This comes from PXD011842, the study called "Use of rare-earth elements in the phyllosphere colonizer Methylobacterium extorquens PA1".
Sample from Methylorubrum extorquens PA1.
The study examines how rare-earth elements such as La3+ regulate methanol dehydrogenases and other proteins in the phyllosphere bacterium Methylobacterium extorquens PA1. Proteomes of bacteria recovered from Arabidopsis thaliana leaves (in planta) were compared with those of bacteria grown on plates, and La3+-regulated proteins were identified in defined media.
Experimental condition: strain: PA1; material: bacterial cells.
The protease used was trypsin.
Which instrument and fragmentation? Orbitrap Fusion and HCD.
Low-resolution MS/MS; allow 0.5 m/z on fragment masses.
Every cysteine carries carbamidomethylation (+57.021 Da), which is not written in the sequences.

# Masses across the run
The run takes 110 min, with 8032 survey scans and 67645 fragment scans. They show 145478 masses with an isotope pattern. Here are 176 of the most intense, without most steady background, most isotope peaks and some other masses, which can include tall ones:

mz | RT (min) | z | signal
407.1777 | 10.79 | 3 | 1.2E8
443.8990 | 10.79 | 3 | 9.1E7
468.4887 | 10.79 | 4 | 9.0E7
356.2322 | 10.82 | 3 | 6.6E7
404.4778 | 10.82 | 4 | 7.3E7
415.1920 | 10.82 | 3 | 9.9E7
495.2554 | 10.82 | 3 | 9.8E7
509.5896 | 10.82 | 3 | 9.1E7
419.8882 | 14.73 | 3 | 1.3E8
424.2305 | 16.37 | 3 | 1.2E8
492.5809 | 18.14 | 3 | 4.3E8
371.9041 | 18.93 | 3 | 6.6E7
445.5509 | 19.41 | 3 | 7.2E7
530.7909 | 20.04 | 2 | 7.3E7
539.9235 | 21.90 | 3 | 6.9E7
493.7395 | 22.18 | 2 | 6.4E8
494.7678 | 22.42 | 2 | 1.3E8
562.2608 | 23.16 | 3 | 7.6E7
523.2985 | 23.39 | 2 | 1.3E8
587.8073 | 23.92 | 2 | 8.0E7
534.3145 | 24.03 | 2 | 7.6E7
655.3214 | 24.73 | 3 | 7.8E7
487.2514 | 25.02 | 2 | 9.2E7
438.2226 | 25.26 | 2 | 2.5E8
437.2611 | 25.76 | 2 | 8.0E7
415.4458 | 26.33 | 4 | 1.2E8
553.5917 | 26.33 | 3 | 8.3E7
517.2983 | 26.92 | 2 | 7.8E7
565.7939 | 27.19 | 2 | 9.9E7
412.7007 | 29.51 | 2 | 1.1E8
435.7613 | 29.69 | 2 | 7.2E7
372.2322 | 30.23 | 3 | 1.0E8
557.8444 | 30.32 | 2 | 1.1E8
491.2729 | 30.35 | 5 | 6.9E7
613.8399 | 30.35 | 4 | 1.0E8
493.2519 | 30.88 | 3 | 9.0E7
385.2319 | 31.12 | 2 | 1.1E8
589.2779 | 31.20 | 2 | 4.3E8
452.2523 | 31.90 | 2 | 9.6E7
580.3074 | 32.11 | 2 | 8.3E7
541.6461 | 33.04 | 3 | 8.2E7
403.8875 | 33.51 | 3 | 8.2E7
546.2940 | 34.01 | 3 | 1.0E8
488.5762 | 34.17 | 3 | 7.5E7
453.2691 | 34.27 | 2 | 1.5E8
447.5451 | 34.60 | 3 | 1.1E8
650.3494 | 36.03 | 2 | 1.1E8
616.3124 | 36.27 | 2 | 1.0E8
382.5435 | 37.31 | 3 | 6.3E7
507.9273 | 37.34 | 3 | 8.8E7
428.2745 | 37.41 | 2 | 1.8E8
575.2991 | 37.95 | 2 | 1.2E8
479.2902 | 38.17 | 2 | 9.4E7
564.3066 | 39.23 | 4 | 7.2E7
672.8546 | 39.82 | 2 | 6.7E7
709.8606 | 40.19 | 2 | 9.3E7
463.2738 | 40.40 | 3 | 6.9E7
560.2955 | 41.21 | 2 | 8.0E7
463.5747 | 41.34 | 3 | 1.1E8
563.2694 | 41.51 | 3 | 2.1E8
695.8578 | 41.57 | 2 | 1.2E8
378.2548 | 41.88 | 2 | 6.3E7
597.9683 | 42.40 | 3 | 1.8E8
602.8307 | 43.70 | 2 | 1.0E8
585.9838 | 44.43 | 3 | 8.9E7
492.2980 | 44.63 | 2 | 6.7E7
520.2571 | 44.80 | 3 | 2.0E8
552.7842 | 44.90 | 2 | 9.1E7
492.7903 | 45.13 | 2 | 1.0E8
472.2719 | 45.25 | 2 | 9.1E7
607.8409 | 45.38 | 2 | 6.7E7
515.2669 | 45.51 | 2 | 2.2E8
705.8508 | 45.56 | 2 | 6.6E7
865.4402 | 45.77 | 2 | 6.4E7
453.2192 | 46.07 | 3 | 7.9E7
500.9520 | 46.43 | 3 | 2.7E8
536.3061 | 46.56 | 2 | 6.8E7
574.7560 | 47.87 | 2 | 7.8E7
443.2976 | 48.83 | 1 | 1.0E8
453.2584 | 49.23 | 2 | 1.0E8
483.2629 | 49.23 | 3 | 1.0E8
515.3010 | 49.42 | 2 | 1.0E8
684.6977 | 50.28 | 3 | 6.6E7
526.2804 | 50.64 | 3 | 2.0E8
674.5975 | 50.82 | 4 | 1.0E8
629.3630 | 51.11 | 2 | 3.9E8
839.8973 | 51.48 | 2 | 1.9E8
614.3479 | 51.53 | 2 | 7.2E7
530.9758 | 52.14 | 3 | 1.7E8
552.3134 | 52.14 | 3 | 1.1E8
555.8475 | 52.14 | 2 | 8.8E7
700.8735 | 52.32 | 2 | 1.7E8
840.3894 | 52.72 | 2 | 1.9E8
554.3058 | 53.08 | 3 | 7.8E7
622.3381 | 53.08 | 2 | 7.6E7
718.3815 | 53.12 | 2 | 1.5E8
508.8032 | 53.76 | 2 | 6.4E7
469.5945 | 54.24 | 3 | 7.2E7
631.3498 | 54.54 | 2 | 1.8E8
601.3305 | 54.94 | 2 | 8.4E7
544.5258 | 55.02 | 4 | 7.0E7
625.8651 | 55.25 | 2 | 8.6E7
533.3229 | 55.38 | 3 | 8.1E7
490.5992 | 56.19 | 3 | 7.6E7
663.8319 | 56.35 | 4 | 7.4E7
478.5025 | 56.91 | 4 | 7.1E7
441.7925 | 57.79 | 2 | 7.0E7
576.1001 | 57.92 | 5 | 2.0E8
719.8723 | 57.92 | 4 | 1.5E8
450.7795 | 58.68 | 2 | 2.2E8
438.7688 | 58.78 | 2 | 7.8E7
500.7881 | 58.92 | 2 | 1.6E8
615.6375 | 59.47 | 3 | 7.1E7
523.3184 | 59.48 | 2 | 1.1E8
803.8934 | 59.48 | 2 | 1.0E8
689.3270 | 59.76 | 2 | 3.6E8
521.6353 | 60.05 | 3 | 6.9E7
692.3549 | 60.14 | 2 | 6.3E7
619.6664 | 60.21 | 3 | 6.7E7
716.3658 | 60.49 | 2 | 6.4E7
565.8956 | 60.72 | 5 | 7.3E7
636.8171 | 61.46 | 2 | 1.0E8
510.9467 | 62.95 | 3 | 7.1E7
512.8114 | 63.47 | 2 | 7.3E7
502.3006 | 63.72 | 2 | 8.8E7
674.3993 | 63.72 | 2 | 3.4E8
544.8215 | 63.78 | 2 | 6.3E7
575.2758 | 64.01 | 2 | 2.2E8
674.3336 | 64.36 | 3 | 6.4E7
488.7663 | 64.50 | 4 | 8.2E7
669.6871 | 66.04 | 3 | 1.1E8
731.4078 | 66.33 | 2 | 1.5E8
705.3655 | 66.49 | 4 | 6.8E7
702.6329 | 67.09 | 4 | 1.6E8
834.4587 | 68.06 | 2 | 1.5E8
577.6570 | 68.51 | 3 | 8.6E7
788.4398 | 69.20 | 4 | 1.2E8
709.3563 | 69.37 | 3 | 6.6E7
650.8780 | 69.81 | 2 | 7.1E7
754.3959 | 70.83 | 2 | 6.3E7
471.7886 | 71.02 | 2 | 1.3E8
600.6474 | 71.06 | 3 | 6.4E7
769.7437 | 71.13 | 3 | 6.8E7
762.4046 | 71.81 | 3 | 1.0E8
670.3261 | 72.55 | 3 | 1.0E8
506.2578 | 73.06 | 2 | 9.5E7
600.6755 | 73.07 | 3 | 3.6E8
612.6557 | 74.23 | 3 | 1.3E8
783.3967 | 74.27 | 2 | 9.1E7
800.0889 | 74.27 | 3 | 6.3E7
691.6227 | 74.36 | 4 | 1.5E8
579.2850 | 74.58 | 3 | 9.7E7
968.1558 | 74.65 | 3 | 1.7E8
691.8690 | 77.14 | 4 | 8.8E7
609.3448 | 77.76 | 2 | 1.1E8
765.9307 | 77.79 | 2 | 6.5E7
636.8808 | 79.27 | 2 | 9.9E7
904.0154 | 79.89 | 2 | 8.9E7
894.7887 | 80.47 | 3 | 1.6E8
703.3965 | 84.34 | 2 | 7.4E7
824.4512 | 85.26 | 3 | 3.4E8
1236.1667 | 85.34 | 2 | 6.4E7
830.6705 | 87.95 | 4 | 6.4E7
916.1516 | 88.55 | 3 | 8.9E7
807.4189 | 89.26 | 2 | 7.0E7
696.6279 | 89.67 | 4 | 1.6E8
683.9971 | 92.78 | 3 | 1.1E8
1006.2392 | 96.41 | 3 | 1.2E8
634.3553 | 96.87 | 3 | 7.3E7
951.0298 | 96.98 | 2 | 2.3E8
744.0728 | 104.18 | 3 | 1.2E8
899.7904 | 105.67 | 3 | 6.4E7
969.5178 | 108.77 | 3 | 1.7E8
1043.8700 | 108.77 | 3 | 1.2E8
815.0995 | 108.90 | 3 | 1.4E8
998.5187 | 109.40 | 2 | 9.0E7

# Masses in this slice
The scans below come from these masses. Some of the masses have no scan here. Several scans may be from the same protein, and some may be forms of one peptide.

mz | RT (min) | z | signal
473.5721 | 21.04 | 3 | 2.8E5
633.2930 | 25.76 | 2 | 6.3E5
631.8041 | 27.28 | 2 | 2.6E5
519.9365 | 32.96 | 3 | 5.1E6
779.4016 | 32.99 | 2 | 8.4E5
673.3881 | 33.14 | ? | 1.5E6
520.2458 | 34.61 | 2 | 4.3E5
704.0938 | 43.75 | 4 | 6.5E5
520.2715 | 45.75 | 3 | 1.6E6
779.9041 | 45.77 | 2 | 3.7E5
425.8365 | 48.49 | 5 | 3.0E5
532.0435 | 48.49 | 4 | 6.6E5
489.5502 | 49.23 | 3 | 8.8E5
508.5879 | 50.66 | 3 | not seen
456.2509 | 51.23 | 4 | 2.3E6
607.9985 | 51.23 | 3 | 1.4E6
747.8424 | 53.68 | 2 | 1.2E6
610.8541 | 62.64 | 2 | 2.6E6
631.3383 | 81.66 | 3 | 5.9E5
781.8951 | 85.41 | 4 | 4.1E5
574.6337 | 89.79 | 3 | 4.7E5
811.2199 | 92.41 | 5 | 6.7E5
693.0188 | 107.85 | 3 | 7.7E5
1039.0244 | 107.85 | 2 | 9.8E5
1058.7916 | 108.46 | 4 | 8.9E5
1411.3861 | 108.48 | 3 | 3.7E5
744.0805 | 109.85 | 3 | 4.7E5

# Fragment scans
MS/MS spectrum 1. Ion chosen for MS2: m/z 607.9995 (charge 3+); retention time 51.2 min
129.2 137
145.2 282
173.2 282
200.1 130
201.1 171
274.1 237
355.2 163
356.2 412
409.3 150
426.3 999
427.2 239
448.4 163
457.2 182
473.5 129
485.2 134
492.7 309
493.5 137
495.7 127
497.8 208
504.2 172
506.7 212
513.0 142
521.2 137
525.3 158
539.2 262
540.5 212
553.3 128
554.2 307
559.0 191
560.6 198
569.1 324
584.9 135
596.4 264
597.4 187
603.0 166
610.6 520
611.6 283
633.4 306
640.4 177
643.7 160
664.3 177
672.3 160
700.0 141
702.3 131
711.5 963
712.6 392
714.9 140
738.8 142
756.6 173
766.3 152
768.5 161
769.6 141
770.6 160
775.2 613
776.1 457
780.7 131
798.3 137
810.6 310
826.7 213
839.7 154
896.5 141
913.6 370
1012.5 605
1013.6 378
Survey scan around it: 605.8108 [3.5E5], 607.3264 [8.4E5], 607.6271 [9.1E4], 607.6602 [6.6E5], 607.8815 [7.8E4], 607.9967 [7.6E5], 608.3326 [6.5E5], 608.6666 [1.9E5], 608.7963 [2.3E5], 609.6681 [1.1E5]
Sequence: SGEPLRADSVVTAIAHAK
Conf.: 99%
Source protein: Phosphoglucosamine mutase (glmM, A9W9G7, Methylorubrum extorquens)
Interpreted peaks:
y1-H2O 129.2
b2 145.2
b3 274.1
y3 355.2
b7^2+ or y7^2+ 356.2
y4-NH3 409.3
y4 426.3
y4 isotope 427.2
y6 610.6
b13-H2O^2+ 633.4
b6 640.4
y7 or b7 711.5
y15^2+ 775.2
y8 810.6
b8 826.7
y16^2+ 839.7
b9 913.6
b10 1012.5
b10 isotope 1013.6

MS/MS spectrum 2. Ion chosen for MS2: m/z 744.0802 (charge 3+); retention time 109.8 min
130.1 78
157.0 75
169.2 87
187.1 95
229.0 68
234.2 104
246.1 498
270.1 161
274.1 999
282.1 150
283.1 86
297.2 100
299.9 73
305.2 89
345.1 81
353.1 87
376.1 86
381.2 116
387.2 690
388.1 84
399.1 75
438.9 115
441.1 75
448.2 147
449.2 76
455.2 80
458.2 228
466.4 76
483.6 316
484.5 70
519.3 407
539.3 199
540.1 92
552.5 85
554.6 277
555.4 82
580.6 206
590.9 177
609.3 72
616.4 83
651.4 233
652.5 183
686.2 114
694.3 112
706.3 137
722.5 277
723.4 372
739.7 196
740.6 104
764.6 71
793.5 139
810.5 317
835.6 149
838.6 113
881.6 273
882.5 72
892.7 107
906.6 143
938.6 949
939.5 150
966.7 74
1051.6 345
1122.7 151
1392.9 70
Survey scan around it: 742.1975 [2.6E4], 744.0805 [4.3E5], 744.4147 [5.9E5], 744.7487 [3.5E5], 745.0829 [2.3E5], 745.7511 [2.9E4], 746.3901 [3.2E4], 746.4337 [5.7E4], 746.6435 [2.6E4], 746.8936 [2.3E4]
Sequence: SWLAPALVGAAAALGASALYAASK
Conf.: 99%
Source protein: Alpha/beta hydrolase (KEC54_00270, A0AAX3WH99, Methylorubrum extorquens)
Interpreted peaks:
y1-NH3 130.1
y2 234.2
a2 246.1
b2 274.1
y3 305.2
y4 376.1
b3 387.2
b3 isotope 388.1
b4 458.2
b11^2+ 519.3
y5 539.3
y5 isotope 540.1
y7 723.4
b7 739.7
b7 isotope 740.6
y8-NH3 793.5
y8 810.5
b8 or y19^2+ 838.6
y9 881.6
y9 isotope 882.5
y10 938.6
y10 isotope 939.5
b10 966.7
y11 1051.6
y12 1122.7
y16 1392.9

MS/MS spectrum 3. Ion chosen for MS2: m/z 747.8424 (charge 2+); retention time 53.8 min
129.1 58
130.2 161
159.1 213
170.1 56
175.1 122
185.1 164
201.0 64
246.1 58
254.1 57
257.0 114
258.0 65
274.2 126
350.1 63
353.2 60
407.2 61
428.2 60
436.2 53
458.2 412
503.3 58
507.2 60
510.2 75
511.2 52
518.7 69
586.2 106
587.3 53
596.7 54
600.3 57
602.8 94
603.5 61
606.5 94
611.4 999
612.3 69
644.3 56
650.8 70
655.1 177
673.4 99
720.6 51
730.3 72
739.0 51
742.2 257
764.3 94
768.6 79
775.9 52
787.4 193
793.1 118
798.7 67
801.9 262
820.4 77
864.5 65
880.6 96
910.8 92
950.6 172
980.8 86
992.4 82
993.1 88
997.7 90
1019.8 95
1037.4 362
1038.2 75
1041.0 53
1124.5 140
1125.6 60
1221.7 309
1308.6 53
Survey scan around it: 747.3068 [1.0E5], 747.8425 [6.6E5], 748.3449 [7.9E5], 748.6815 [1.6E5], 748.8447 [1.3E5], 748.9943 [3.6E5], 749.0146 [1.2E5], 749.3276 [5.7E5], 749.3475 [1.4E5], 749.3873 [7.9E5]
Sequence: WSPSSYNSQPWR
Conf.: 99%
Source protein: Nitroreductase family protein (KEC54_25515, A0AAX3WDR6, Methylorubrum extorquens)
Interpreted peaks:
y1 175.1
a2 246.1
b2 274.2
b3-H2O 353.2
b4 or y3 458.2
y4 586.2
y4 isotope 587.3
y10^2+ 611.4
y11^2+ 655.1
y5 673.4
prec-H2O^2+ 739.0
y6 787.4
y7 950.6
y8 1037.4
y9 1124.5
y9 isotope 1125.6
y10 1221.7
y11 1308.6

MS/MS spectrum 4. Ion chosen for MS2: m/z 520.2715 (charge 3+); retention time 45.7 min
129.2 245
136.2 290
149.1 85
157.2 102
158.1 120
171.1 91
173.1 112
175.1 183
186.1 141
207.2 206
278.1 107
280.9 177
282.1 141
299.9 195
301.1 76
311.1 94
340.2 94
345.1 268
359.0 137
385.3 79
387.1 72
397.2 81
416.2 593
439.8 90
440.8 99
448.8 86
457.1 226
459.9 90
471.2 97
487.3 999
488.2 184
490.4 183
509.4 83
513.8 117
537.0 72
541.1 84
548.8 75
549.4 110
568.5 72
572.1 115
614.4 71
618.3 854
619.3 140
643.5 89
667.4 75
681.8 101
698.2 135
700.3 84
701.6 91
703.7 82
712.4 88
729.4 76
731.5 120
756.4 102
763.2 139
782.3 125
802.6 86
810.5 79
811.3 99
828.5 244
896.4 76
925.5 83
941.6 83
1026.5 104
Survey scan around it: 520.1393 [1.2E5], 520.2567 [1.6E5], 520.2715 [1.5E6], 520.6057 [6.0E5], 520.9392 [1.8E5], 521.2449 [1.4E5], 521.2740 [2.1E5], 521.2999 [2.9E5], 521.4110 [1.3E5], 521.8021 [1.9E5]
Sequence: GQKVDGDQLMAAVAR
Conf.: 99%
Source protein: Phosphoglucosamine mutase (glmM, A9W9G7, Methylorubrum extorquens)
Interpreted peaks:
a2 or y1-NH3 158.1
y3^2+ 173.1
y1 175.1
b2 186.1
b4^2+ 207.2
y3 345.1
a4 385.3
y4 416.2
b9^2+ 471.2
y5 487.3
y5 isotope 488.2
b10^2+ 537.0
y12-H2O^2+ 614.4
y6 618.3
y6 isotope 619.3
b7 700.3
y7 731.5
b8-H2O 810.5
b9 941.6

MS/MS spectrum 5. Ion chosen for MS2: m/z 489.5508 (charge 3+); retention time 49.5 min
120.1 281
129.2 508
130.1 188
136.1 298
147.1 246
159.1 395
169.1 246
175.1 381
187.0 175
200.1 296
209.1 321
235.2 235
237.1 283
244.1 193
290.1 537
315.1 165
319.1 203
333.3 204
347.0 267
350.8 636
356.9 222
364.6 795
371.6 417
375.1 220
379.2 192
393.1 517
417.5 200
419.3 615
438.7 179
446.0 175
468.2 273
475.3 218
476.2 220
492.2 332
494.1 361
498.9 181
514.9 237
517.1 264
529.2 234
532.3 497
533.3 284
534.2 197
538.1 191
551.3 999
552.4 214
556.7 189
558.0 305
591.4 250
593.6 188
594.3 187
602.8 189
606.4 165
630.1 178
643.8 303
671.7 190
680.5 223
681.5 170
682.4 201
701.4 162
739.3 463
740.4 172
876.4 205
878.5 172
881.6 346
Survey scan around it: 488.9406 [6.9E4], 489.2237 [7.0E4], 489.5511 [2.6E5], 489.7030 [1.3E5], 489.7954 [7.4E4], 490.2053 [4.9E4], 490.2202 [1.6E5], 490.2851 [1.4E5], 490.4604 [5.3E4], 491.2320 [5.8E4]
Sequence: (pyro)-QGWHVHGMGGFDR
Conf.: 99%
Source protein: Nitroreductase family protein (KEC54_25515, A0AAX3WDR6, Methylorubrum extorquens)
Interpreted peaks:
immonium F 120.1
immonium W 159.1
b2 169.1
y1 175.1
y2 290.1
b6^2+ 364.6
y10^3+ 371.6
b7^2+ 393.1
y8^2+ 438.7
y4-H2O 476.2
b4 492.2
y4 494.1
y5 551.3
y5 isotope 552.4
y10^2+ 556.7
b5 591.4
y6 682.4
y7 739.3
y7 isotope 740.4
y8 876.4

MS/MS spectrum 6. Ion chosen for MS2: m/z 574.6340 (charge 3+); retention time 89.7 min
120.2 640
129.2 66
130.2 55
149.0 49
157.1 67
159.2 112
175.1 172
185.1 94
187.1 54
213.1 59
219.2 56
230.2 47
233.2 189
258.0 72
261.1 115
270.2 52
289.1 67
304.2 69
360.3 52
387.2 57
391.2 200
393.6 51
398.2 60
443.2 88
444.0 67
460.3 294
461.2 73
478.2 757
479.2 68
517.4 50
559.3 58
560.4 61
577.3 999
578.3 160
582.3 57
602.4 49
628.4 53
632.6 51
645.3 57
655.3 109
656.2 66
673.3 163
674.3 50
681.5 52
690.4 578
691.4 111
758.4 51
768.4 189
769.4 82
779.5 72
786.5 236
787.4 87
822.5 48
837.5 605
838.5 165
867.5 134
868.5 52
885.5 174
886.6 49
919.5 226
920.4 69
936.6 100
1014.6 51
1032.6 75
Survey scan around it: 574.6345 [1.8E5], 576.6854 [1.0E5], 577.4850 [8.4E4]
Sequence: WAEGTGALVFLVSSER
Conf.: 99%
Source protein: Nitroreductase family protein (KEC54_25515, A0AAX3WDR6, Methylorubrum extorquens)
Interpreted peaks:
immonium F 120.2
y1-H2O 157.1
immonium W 159.2
y1 175.1
a2 230.2
b2 258.0
y2 304.2
b3 387.2
y3 391.2
b9^2+ 443.2
y4 478.2
y4 isotope 479.2
y5-H2O 559.3
y5-NH3 560.4
y5 577.3
y5 isotope 578.3
b6 602.4
a7 645.3
b7-H2O 655.3
b7 673.3
b7 isotope 674.3
y6 690.4
y6 isotope 691.4
y15^2+ or b8-H2O 768.4
b8 786.5
b8 isotope 787.4
y7 837.5
y7 isotope 838.5
b9-H2O 867.5
b9-H2O isotope 868.5
b9 885.5
b9 isotope 886.6
y8 936.6
b10 1032.6

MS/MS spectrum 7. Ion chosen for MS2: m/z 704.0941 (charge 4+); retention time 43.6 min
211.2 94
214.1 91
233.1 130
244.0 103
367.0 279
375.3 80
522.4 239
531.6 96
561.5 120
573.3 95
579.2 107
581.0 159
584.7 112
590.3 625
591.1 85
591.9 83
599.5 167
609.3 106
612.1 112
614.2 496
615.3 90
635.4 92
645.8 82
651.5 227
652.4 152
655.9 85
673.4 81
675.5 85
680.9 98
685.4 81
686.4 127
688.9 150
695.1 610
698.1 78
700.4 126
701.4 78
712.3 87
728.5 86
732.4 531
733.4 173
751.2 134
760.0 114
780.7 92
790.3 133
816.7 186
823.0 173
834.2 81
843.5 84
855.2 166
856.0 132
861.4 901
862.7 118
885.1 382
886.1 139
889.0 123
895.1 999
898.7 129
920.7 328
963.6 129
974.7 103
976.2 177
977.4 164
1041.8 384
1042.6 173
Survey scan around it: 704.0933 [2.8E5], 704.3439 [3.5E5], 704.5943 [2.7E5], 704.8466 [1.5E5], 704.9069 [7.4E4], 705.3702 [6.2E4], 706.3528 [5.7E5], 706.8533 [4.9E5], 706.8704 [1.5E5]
Sequence: MTDETTRPTTREPDHAIEPIFAER
Conf.: 99%
Source protein: Nitroreductase family protein (KEC54_25515, A0AAX3WDR6, Methylorubrum extorquens)
Interpreted peaks:
b2 233.1
y3 375.3
y4 522.4
b15^3+ 590.3
b16^3+ 614.2
y5 635.4
b18^3+ 695.1
y12^2+ 698.1
y6 732.4
y6 isotope 733.4
y21^3+ 823.0
y7 861.4
b15^2+ 885.1
y23^3+ 895.1
b16^2+ 920.7
y8 974.7
b18^2+ 1041.8

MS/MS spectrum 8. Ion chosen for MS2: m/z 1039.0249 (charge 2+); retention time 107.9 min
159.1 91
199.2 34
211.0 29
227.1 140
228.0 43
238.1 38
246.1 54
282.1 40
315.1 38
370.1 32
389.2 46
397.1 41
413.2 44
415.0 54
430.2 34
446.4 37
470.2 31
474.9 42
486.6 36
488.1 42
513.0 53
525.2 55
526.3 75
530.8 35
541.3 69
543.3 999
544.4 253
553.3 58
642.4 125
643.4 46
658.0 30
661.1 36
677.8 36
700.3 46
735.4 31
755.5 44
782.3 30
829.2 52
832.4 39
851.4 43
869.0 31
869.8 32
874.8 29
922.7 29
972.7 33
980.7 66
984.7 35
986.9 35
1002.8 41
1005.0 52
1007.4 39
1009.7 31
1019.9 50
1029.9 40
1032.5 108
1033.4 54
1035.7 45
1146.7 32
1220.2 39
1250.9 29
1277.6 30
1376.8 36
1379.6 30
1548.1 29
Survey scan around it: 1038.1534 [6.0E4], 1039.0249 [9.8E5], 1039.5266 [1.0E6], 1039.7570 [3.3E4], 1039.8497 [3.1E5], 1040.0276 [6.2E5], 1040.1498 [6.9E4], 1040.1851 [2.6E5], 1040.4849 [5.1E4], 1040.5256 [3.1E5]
Sequence: GTPEWQTFFDLLVPGNQK
Conf.: 90%
Source protein: Nitroreductase family protein (KEC54_25515, A0AAX3WDR6, Methylorubrum extorquens)
Interpreted peaks:
b3-H2O 238.1
y3 389.2
y5-H2O 525.2
y5-NH3 526.3
y5 543.3
y5 isotope 544.4
b5-H2O 553.3
y6 642.4
y6 isotope 643.4
y7 755.5
y11 1277.6

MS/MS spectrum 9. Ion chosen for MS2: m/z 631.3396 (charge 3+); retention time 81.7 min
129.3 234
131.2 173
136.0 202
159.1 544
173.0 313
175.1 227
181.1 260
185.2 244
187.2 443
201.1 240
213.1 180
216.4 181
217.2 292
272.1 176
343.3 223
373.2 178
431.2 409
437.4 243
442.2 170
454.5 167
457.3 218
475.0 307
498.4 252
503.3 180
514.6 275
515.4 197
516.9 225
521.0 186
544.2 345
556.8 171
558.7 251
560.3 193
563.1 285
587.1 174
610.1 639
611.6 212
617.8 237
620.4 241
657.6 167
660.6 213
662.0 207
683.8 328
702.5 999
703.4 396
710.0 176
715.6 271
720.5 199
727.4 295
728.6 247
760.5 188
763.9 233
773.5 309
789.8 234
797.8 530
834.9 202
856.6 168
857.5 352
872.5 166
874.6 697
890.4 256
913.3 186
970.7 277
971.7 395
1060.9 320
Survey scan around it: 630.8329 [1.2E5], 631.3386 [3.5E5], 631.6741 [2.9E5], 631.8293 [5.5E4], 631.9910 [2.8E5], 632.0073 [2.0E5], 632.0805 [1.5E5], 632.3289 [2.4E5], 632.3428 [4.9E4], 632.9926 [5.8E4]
Sequence: LGPFQIAYQTAGTLNAAR
Conf.: 99%
Source protein: Homoserine O-acetyltransferase (metXA, A0AAX3WJT8, Methylorubrum extorquens)
Interpreted peaks:
immonium Y 136.0
y3^2+ 159.1
y1 175.1
y4^2+ 216.4
y4 431.2
y5 544.2
b10^2+ 560.3
b11-H2O^2+ 587.1
y7 702.5
y7 isotope 703.4
b7 727.4
y8 773.5
b8-H2O 872.5
y9 874.6
b8 890.4

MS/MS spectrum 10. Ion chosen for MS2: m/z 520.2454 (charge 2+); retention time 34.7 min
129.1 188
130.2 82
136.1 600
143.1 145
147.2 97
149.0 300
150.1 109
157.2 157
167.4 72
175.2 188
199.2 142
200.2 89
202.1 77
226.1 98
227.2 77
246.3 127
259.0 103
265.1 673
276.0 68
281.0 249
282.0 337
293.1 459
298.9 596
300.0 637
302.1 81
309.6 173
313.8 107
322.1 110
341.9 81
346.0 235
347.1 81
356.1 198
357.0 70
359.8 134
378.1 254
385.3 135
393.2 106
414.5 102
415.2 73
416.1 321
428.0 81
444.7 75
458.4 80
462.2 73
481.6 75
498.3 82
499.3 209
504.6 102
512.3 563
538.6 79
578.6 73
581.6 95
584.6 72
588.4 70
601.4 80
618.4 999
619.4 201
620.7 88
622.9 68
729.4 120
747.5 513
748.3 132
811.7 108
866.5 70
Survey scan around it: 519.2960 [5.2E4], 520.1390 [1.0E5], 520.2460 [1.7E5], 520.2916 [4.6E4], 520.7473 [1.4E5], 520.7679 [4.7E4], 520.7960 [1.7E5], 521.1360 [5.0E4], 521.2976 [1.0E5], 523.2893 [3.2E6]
Sequence: YEEPQAFR
Conf.: 98%
Source protein: Magnesium transport protein CorA (BK022_09005, A0A1S1P6U6, Methylorubrum extorquens)
Interpreted peaks:
y1-H2O 157.2
y1 175.2
a2 265.1
b2 293.1
y2 322.1
y3 393.2
y5 618.4
y5 isotope 619.4
y6-H2O 729.4
y6 747.5
y6 isotope 748.3

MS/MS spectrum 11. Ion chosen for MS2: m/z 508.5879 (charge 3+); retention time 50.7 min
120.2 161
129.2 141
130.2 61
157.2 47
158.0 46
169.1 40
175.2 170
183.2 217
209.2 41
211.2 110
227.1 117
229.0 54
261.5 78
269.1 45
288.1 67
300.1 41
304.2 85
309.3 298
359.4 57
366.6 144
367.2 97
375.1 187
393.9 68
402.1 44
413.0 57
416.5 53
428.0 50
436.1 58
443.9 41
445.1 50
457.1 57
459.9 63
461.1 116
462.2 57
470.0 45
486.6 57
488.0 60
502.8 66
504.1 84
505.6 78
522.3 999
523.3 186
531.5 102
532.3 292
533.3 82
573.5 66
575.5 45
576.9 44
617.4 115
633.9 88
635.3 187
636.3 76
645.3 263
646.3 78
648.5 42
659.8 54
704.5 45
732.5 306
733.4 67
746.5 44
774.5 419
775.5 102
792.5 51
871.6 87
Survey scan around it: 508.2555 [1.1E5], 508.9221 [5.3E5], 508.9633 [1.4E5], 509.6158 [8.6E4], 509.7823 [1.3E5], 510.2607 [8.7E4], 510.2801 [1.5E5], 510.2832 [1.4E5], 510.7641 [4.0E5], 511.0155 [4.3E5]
Compared with scan 7, this peptide measures about 1289.61 Da lighter. Shared peaks include scan 7's y3, y4, y5 and y6.
Sequence: EPDHAIEPIFAER
Conf.: 99%
Source protein: Nitroreductase family protein (KEC54_25515, A0AAX3WDR6, Methylorubrum extorquens)
Interpreted peaks:
immonium F 120.2
y1 175.2
b2 227.1
y2 304.2
y6^2+ 366.6
y3 375.1
b4-H2O 461.1
y4 522.3
b5-H2O 532.3
b5-H2O isotope 533.3
b10^2+ 575.5
y5-H2O 617.4
y5 635.3
y5 isotope 636.3
b6-H2O 645.3
b6-H2O isotope 646.3
y6 732.5
y6 isotope 733.4
b7-H2O 774.5
b7-H2O isotope 775.5
b7 792.5

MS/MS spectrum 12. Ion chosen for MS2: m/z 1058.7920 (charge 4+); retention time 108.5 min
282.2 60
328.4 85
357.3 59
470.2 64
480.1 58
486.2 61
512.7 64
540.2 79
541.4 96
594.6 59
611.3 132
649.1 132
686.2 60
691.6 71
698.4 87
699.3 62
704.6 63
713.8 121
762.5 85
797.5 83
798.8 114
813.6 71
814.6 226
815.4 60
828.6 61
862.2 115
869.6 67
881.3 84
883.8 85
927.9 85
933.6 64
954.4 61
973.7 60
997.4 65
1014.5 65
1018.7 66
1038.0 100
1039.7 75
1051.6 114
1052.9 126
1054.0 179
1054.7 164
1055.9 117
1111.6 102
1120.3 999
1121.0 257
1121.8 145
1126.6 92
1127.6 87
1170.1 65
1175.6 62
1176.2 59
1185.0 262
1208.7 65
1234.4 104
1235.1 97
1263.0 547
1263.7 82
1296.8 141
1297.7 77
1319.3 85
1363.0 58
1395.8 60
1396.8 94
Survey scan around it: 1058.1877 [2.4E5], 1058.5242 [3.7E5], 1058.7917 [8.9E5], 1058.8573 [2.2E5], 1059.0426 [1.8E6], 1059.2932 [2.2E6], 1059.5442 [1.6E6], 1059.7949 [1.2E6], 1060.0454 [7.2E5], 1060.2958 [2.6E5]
Sequence: VAPETLWELGAEVISIGVEPDGFNINHDVGSTAPETLVQK
Conf.: 90%
Source protein: Phosphoglucosamine mutase (glmM, A9W9G7, Methylorubrum extorquens)
Interpreted peaks:
y3-NH3 357.3
b6 611.3
b12^2+ 649.1
b7 797.5
y15^2+ or b15^2+ 798.8
y7 814.6
y7 isotope 815.4
b17^2+ 883.8
b9 1039.7
prec-H2O^4+ 1054.7
y21^2+ 1120.3
y22^2+ 1185.0
y23^2+ 1234.4
y24^2+ or b24^2+ 1263.0
b12 1296.8
b12 isotope 1297.7
y25^2+ or b25^2+ 1319.3
y26^2+ 1363.0
b13 1395.8

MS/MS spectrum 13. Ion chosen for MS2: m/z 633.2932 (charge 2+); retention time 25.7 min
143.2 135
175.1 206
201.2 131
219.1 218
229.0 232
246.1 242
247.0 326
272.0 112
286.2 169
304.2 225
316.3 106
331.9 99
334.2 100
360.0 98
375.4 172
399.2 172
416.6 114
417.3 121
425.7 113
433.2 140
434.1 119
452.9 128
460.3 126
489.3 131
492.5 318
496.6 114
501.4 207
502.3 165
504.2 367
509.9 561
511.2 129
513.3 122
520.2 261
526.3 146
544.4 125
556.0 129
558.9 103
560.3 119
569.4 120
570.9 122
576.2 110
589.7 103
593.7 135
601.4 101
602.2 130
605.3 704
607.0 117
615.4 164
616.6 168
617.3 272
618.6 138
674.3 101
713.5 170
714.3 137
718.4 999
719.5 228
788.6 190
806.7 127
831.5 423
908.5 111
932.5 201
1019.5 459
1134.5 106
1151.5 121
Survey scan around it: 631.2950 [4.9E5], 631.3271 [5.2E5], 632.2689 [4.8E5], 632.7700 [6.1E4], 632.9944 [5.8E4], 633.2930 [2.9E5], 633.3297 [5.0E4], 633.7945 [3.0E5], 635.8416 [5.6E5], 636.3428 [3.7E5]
Sequence: MDSTLTQNAER
Conf.: 99%
Source protein: Homoserine O-acetyltransferase (metXA, A0AAX3WJT8, Methylorubrum extorquens)
Interpreted peaks:
y1 175.1
a2 219.1
b2 247.0
y2-H2O 286.2
y2 304.2
b3 334.2
y3 375.4
y4 489.3
y5 617.3
y6 718.4
y6 isotope 719.5
y7 831.5
y8 932.5
y9 1019.5
y10 1134.5

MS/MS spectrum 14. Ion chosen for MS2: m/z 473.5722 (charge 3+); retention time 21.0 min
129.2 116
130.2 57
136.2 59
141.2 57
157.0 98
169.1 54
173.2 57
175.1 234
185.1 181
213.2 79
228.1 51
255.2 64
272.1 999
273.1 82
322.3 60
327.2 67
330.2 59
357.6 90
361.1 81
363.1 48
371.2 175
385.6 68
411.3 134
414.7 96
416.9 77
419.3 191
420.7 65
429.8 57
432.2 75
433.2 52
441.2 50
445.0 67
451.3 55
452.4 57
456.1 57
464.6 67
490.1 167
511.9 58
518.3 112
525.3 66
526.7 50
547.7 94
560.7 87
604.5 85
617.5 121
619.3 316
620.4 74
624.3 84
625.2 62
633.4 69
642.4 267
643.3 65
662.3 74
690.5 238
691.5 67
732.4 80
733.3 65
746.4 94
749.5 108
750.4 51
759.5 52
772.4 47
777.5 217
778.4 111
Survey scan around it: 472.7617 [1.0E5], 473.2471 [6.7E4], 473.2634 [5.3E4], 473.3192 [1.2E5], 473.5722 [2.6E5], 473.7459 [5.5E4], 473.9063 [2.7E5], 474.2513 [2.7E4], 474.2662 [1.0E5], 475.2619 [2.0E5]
Sequence: RAVYEASPASDPR
Conf.: 99%
Source protein: Homoserine O-acetyltransferase (metXA, A0AAX3WJT8, Methylorubrum extorquens)
Interpreted peaks:
a1 129.2
immonium Y 136.2
y1-H2O 157.0
y1 175.1
b2 228.1
y2 272.1
b3 327.2
b4 490.1
b5 619.3
b5 isotope 620.4
y6 642.4
y6 isotope 643.3
b6 690.5
b6 isotope 691.5
b7 777.5
b7 isotope 778.4

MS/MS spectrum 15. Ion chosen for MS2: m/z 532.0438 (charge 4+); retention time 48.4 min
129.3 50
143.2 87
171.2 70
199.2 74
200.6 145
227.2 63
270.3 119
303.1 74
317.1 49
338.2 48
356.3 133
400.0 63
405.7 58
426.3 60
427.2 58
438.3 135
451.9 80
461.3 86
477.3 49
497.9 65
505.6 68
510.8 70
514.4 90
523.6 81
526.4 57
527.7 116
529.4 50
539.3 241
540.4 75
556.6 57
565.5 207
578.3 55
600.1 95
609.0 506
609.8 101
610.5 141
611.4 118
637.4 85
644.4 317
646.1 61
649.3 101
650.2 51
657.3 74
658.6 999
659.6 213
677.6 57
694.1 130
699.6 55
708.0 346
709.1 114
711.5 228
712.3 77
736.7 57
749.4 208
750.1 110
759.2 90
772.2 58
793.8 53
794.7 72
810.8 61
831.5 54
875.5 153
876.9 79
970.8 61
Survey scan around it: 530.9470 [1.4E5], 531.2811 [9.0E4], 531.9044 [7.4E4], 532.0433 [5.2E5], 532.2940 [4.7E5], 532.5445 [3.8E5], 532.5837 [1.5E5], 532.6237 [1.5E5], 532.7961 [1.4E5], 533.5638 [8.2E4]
Sequence: FRSGEPLRADSVVTAIAHAK
Conf.: 90%
Source protein: Phosphoglucosamine mutase (glmM, A9W9G7, Methylorubrum extorquens)
Interpreted peaks:
y5^2+ 270.3
y7^2+ 356.3
y4 426.3
prec-H2O^4+ 527.7
y5 539.3
y5 isotope 540.4
b10^2+ 565.5
b11-H2O^2+ 600.1
b11^2+ 609.0
y6 610.5
b6-NH3 657.3
b12^2+ 658.6
b13^2+ 708.0
y7 711.5
b14-H2O^2+ 749.4

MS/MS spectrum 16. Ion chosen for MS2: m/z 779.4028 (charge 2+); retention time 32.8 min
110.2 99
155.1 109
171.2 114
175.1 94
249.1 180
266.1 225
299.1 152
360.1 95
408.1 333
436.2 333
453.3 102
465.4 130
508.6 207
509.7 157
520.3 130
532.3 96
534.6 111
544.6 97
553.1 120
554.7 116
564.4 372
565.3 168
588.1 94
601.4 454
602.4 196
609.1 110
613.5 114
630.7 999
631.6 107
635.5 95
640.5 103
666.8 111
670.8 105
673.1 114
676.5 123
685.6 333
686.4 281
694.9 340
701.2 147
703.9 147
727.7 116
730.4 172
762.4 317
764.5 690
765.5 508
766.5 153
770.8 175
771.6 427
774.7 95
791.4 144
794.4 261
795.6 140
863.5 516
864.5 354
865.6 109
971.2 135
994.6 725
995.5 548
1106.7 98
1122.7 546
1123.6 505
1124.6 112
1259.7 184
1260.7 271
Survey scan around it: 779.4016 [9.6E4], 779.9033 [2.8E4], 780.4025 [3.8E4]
Sequence: VAQHQMVYGALQGR
Conf.: 99%
Source protein: BolA family transcriptional regulator (KEC54_00060, A0A1P8QLZ0, Methylorubrum extorquens)
Interpreted peaks:
immonium H 110.2
b2 171.2
y1 175.1
b3 299.1
y3 360.1
b4 436.2
b5 564.4
b5 isotope 565.3
y6 601.4
y6 isotope 602.4
y11^2+ 630.7
y7 764.5
b7 794.4
b7 isotope 795.6
y8 863.5
y8 isotope 864.5
y9 994.6
y9 isotope 995.5
y10 1122.7
y11 1259.7

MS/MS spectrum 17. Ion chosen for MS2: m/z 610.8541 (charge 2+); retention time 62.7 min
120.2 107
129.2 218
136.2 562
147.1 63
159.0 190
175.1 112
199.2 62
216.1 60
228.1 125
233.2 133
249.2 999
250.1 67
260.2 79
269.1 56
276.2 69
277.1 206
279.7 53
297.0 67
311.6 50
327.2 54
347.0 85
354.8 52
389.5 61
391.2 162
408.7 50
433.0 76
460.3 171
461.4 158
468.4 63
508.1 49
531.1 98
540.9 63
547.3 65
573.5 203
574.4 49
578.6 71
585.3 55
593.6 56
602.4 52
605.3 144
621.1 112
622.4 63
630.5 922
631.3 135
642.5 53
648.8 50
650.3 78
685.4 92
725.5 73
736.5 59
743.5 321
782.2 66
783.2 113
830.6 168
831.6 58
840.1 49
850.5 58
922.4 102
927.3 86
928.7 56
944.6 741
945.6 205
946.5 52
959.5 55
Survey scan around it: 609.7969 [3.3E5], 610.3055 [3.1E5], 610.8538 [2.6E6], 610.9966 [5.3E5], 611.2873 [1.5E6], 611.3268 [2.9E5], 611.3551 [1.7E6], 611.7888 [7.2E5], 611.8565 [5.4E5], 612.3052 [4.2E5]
Sequence: YINSIGLTLAR
Conf.: 99%
Source protein: Phosphoglucosamine mutase (glmM, A9W9G7, Methylorubrum extorquens)
Interpreted peaks:
y1 175.1
y2-H2O 228.1
a2 249.2
b2 277.1
b3 391.2
y4 460.3
y5 573.5
y6 630.5
y6 isotope 631.3
y7-H2O 725.5
y7 743.5
y8 830.6
y8 isotope 831.6
y9 944.6
y9 isotope 945.6

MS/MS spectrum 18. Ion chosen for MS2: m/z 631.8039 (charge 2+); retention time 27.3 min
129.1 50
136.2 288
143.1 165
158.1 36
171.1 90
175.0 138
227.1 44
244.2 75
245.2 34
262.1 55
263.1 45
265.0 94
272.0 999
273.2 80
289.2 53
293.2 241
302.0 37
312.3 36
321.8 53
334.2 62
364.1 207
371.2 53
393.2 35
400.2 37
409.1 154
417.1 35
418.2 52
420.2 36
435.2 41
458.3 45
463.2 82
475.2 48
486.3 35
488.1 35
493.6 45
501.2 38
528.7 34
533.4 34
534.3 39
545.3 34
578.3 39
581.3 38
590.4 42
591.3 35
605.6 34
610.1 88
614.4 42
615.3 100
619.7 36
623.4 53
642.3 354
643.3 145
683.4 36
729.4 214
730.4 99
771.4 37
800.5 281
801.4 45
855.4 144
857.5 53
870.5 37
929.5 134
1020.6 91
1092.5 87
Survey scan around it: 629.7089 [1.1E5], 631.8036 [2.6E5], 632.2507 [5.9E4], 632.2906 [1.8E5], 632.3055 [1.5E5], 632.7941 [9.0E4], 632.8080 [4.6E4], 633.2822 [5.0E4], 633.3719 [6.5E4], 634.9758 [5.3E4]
Relative to scan 14, the neutral mass is about 156.10 Da lighter. Shared peaks include scan 14's y1, y2 and y6. Moved by the same mass: scan 14's b3 to 171.1 (b2 here), b4 to 334.2 (b3 here), b5 to 463.2 (b4 here), b6 to 534.3 (b5 here).
Sequence: AVYEASPASDPR
Conf.: 99%
Source protein: Homoserine O-acetyltransferase (metXA, A0AAX3WJT8, Methylorubrum extorquens)
Interpreted peaks:
immonium Y 136.2
a2 143.1
y1-NH3 158.1
b2 171.1
y1 175.0
y2 272.0
y6^2+ 321.8
b3 334.2
a4 435.2
b4 463.2
b5 534.3
y5 545.3
y6 642.3
y6 isotope 643.3
y7 729.4
y7 isotope 730.4
b8-H2O 771.4
y8 800.5
y8 isotope 801.4
y9 929.5
y10 1092.5

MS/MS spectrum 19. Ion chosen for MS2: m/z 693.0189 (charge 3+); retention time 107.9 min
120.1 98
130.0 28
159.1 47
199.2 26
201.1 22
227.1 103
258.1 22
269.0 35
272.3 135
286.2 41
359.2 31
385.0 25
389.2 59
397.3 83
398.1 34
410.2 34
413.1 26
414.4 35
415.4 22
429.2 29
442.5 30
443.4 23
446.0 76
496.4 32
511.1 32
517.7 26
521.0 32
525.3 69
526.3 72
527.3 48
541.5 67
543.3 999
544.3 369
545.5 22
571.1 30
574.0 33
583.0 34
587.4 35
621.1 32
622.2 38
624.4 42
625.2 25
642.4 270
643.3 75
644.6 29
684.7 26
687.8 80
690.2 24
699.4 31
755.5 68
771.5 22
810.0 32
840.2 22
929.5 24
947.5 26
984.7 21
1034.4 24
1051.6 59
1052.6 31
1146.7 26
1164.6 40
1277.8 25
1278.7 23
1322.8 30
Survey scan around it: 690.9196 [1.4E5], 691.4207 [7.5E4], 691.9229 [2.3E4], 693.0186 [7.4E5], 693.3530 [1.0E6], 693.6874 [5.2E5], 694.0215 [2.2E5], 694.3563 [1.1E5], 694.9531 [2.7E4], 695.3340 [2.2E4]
The same neutral mass as scan 8, in a different charge state and at about the same time. Shared peaks include that scan's y3, y5, y6, y7 and y11.
Sequence: GTPEWQTFFDLLVPGNQK
Conf.: 99%
Source protein: Nitroreductase family protein (KEC54_25515, A0AAX3WDR6, Methylorubrum extorquens)
Interpreted peaks:
immonium F 120.1
y2-NH3 258.1
y5^2+ 272.3
y3 389.2
y4-NH3 429.2
y5 543.3
y5 isotope 544.3
y6 642.4
y6 isotope 643.3
b6 699.4
y7 755.5
b8 947.5
y11 1277.8
y11 isotope 1278.7

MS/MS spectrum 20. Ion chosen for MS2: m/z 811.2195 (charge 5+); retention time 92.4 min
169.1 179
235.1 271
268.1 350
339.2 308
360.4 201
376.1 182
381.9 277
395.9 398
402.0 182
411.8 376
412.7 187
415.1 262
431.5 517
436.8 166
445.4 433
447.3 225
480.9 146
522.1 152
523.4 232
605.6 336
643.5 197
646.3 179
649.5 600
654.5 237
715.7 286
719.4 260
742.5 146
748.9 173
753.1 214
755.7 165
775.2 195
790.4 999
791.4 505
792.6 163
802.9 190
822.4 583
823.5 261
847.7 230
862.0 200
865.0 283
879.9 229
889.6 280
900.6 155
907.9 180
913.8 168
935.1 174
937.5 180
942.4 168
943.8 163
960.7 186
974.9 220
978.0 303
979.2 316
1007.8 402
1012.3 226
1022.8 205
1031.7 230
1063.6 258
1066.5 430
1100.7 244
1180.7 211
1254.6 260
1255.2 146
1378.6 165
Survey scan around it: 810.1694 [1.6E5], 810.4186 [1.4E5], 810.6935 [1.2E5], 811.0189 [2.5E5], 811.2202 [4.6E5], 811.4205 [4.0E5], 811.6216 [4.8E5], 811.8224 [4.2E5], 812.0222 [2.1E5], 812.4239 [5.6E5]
Sequence: AIVHALNAVAAPVAFVEVESDKGHDAFLLDEPAMFSAAK picked at isotope +1
Conf.: 90%
Source protein: Homoserine O-acetyltransferase (metXA, A0AAX3WJT8, Methylorubrum extorquens)
Interpreted peaks:
b7^2+ 360.4
y4 376.1
b8^2+ 395.9
y8^2+ 411.8
b9^2+ 445.4
b10^2+ 480.9
y5 523.4
b6 605.6
y6 654.5
b7 719.4
b8 790.4
b8 isotope 791.4
y8 822.4
y8 isotope 823.5
b9 889.6
b10 960.7
y28^3+ 1007.8
b11 1031.7
y10 1066.5
a12 1100.7
y22-H2O^2+ 1180.7
b36^3+ 1255.2

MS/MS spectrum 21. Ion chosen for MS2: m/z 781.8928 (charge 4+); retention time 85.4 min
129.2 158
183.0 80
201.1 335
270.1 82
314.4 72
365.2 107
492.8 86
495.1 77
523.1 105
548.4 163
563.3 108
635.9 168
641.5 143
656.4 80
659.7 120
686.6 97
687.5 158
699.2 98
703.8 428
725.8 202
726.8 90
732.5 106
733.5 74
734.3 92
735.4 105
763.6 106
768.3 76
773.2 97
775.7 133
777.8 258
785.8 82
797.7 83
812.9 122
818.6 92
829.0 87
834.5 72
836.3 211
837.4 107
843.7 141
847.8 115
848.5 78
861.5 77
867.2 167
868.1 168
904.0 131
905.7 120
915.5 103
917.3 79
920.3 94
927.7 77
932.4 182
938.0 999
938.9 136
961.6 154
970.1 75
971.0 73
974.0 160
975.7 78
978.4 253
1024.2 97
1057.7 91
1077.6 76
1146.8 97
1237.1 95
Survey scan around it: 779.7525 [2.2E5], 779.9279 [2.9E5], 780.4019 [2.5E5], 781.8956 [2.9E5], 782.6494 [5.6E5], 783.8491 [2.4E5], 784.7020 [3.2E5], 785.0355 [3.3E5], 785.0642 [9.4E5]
Sequence: EALPDAHVEIKDLAGDGDHYAATVISAAFK
Conf.: 99%
Source protein: BolA family transcriptional regulator (KEC54_00060, A0A1P8QLZ0, Methylorubrum extorquens)
Interpreted peaks:
b2 201.1
y3 365.2
y5 523.1
y19^3+ 641.5
b12^2+ 659.7
y14^2+ 725.8
b7 734.3
y7 735.4
b16-H2O^2+ 829.0
y8 836.3
y8 isotope 837.4
y17^2+ 847.8
y25^3+ 867.2
b25^3+ 868.1
y18^2+ 904.0
y26^3+ 905.7
y27^3+ 938.0
y19^2+ 961.6
y28^3+ 975.7
y10 978.4
y22^2+ 1146.8

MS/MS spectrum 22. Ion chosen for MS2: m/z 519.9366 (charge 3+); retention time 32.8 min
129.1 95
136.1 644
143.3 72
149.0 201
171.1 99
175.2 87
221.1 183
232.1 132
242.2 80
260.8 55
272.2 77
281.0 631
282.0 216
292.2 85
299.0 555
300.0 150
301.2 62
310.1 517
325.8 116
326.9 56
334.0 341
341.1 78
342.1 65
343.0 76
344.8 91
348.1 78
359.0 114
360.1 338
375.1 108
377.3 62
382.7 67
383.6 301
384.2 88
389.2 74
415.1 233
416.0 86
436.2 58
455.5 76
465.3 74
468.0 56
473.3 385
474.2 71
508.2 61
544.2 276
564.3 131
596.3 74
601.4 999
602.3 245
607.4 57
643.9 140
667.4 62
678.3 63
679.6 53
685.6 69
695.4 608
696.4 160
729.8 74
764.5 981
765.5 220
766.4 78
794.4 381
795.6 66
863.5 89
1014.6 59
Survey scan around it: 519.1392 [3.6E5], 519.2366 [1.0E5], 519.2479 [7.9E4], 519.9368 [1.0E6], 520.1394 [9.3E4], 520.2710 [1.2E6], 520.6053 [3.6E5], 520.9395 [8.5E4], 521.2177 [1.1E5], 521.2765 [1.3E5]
The same neutral mass as scan 16, at another charge and at about the same time. The peaks in common include scan 16's b4, b5, b7, y1, y3, y6, y7 and y8.
Sequence: VAQHQMVYGALQGR
Conf.: 99%
Source protein: BolA family transcriptional regulator (KEC54_00060, A0A1P8QLZ0, Methylorubrum extorquens)
Interpreted peaks:
immonium Y 136.1
a2 143.3
b2 171.1
y1 175.2
y2 232.1
b3 299.0
b6^2+ 348.1
y3 360.1
y7^2+ 382.7
b4 436.2
y4 473.3
y4 isotope 474.2
y5 544.2
b5 564.3
y6 601.4
y6 isotope 602.3
b6-NH3 678.3
b6 695.4
b6 isotope 696.4
y13^2+ 729.8
y7 764.5
y7 isotope 765.5
b7 794.4
b7 isotope 795.6
y8 863.5
b9 1014.6

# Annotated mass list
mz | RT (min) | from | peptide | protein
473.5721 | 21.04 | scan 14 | RAVYEASPASDPR | metXA
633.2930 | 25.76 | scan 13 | MDSTLTQNAER | metXA
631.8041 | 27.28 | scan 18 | AVYEASPASDPR | metXA
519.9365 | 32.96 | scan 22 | VAQHQMVYGALQGR | BolA family transcriptional regulator (A0A1P8QLZ0)
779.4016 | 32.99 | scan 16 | VAQHQMVYGALQGR | BolA family transcriptional regulator (A0A1P8QLZ0)
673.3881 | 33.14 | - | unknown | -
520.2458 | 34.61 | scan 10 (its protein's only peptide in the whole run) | YEEPQAFR | Magnesium transport protein CorA (A0A1S1P6U6) (rests on one peptide)
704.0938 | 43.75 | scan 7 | MTDETTRPTTREPDHAIEPIFAER | Nitroreductase family protein (A0AAX3WDR6)
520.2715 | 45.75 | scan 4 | GQKVDGDQLMAAVAR | glmM
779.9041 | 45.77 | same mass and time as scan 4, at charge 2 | GQKVDGDQLMAAVAR | glmM
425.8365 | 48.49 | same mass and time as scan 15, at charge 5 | FRSGEPLRADSVVTAIAHAK | glmM
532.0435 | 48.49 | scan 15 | FRSGEPLRADSVVTAIAHAK | glmM
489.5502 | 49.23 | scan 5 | (pyro)-QGWHVHGMGGFDR | Nitroreductase family protein (A0AAX3WDR6)
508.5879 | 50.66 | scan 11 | EPDHAIEPIFAER | Nitroreductase family protein (A0AAX3WDR6)
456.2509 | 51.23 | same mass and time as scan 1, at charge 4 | SGEPLRADSVVTAIAHAK | glmM
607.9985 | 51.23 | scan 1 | SGEPLRADSVVTAIAHAK | glmM
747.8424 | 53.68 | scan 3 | WSPSSYNSQPWR | Nitroreductase family protein (A0AAX3WDR6)
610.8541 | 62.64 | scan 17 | YINSIGLTLAR | glmM
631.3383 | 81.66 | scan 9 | LGPFQIAYQTAGTLNAAR | metXA
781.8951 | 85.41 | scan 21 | EALPDAHVEIKDLAGDGDHYAATVISAAFK | BolA family transcriptional regulator (A0A1P8QLZ0)
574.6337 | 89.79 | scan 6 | WAEGTGALVFLVSSER | Nitroreductase family protein (A0AAX3WDR6)
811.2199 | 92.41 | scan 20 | AIVHALNAVAAPVAFVEVESDKGHDAFLLDEPAMFSAAK picked at isotope +1 | metXA
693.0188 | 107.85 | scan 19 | GTPEWQTFFDLLVPGNQK | Nitroreductase family protein (A0AAX3WDR6)
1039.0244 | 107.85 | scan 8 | GTPEWQTFFDLLVPGNQK | Nitroreductase family protein (A0AAX3WDR6)
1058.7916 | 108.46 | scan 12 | VAPETLWELGAEVISIGVEPDGFNINHDVGSTAPETLVQK | glmM
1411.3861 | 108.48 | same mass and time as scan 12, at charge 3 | VAPETLWELGAEVISIGVEPDGFNINHDVGSTAPETLVQK | glmM
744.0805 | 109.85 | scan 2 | SWLAPALVGAAAALGASALYAASK | Alpha/beta hydrolase (A0AAX3WH99)

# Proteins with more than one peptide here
- Scans 1, 4, 12, 15 and 17: 5 peptides of Phosphoglucosamine mutase (glmM, A9W9G7, Methylorubrum extorquens). These scans cover residues 189-228, 254-268, 294-304 and 379-398 of its 446 residues.
- Scans 3, 5, 6, 7, 8, 11 and 19: 6 peptides of Nitroreductase family protein (KEC54_25515, A0AAX3WDR6, Methylorubrum extorquens). These scans cover residues 1-24, 49-60, 67-100 and 131-143 of its 203 residues.
- Scans 9, 13, 14, 18 and 20: 5 peptides of Homoserine O-acetyltransferase (metXA, A0AAX3WJT8, Methylorubrum extorquens). These scans cover residues 1-11, 23-35, 55-72 and 355-393 of its 405 residues.
- Scans 16, 21 and 22: 2 peptides of BolA family transcriptional regulator (KEC54_00060, A0A1P8QLZ0, Methylorubrum extorquens). These scans cover residues 14-43 and 48-61 of its 78 residues.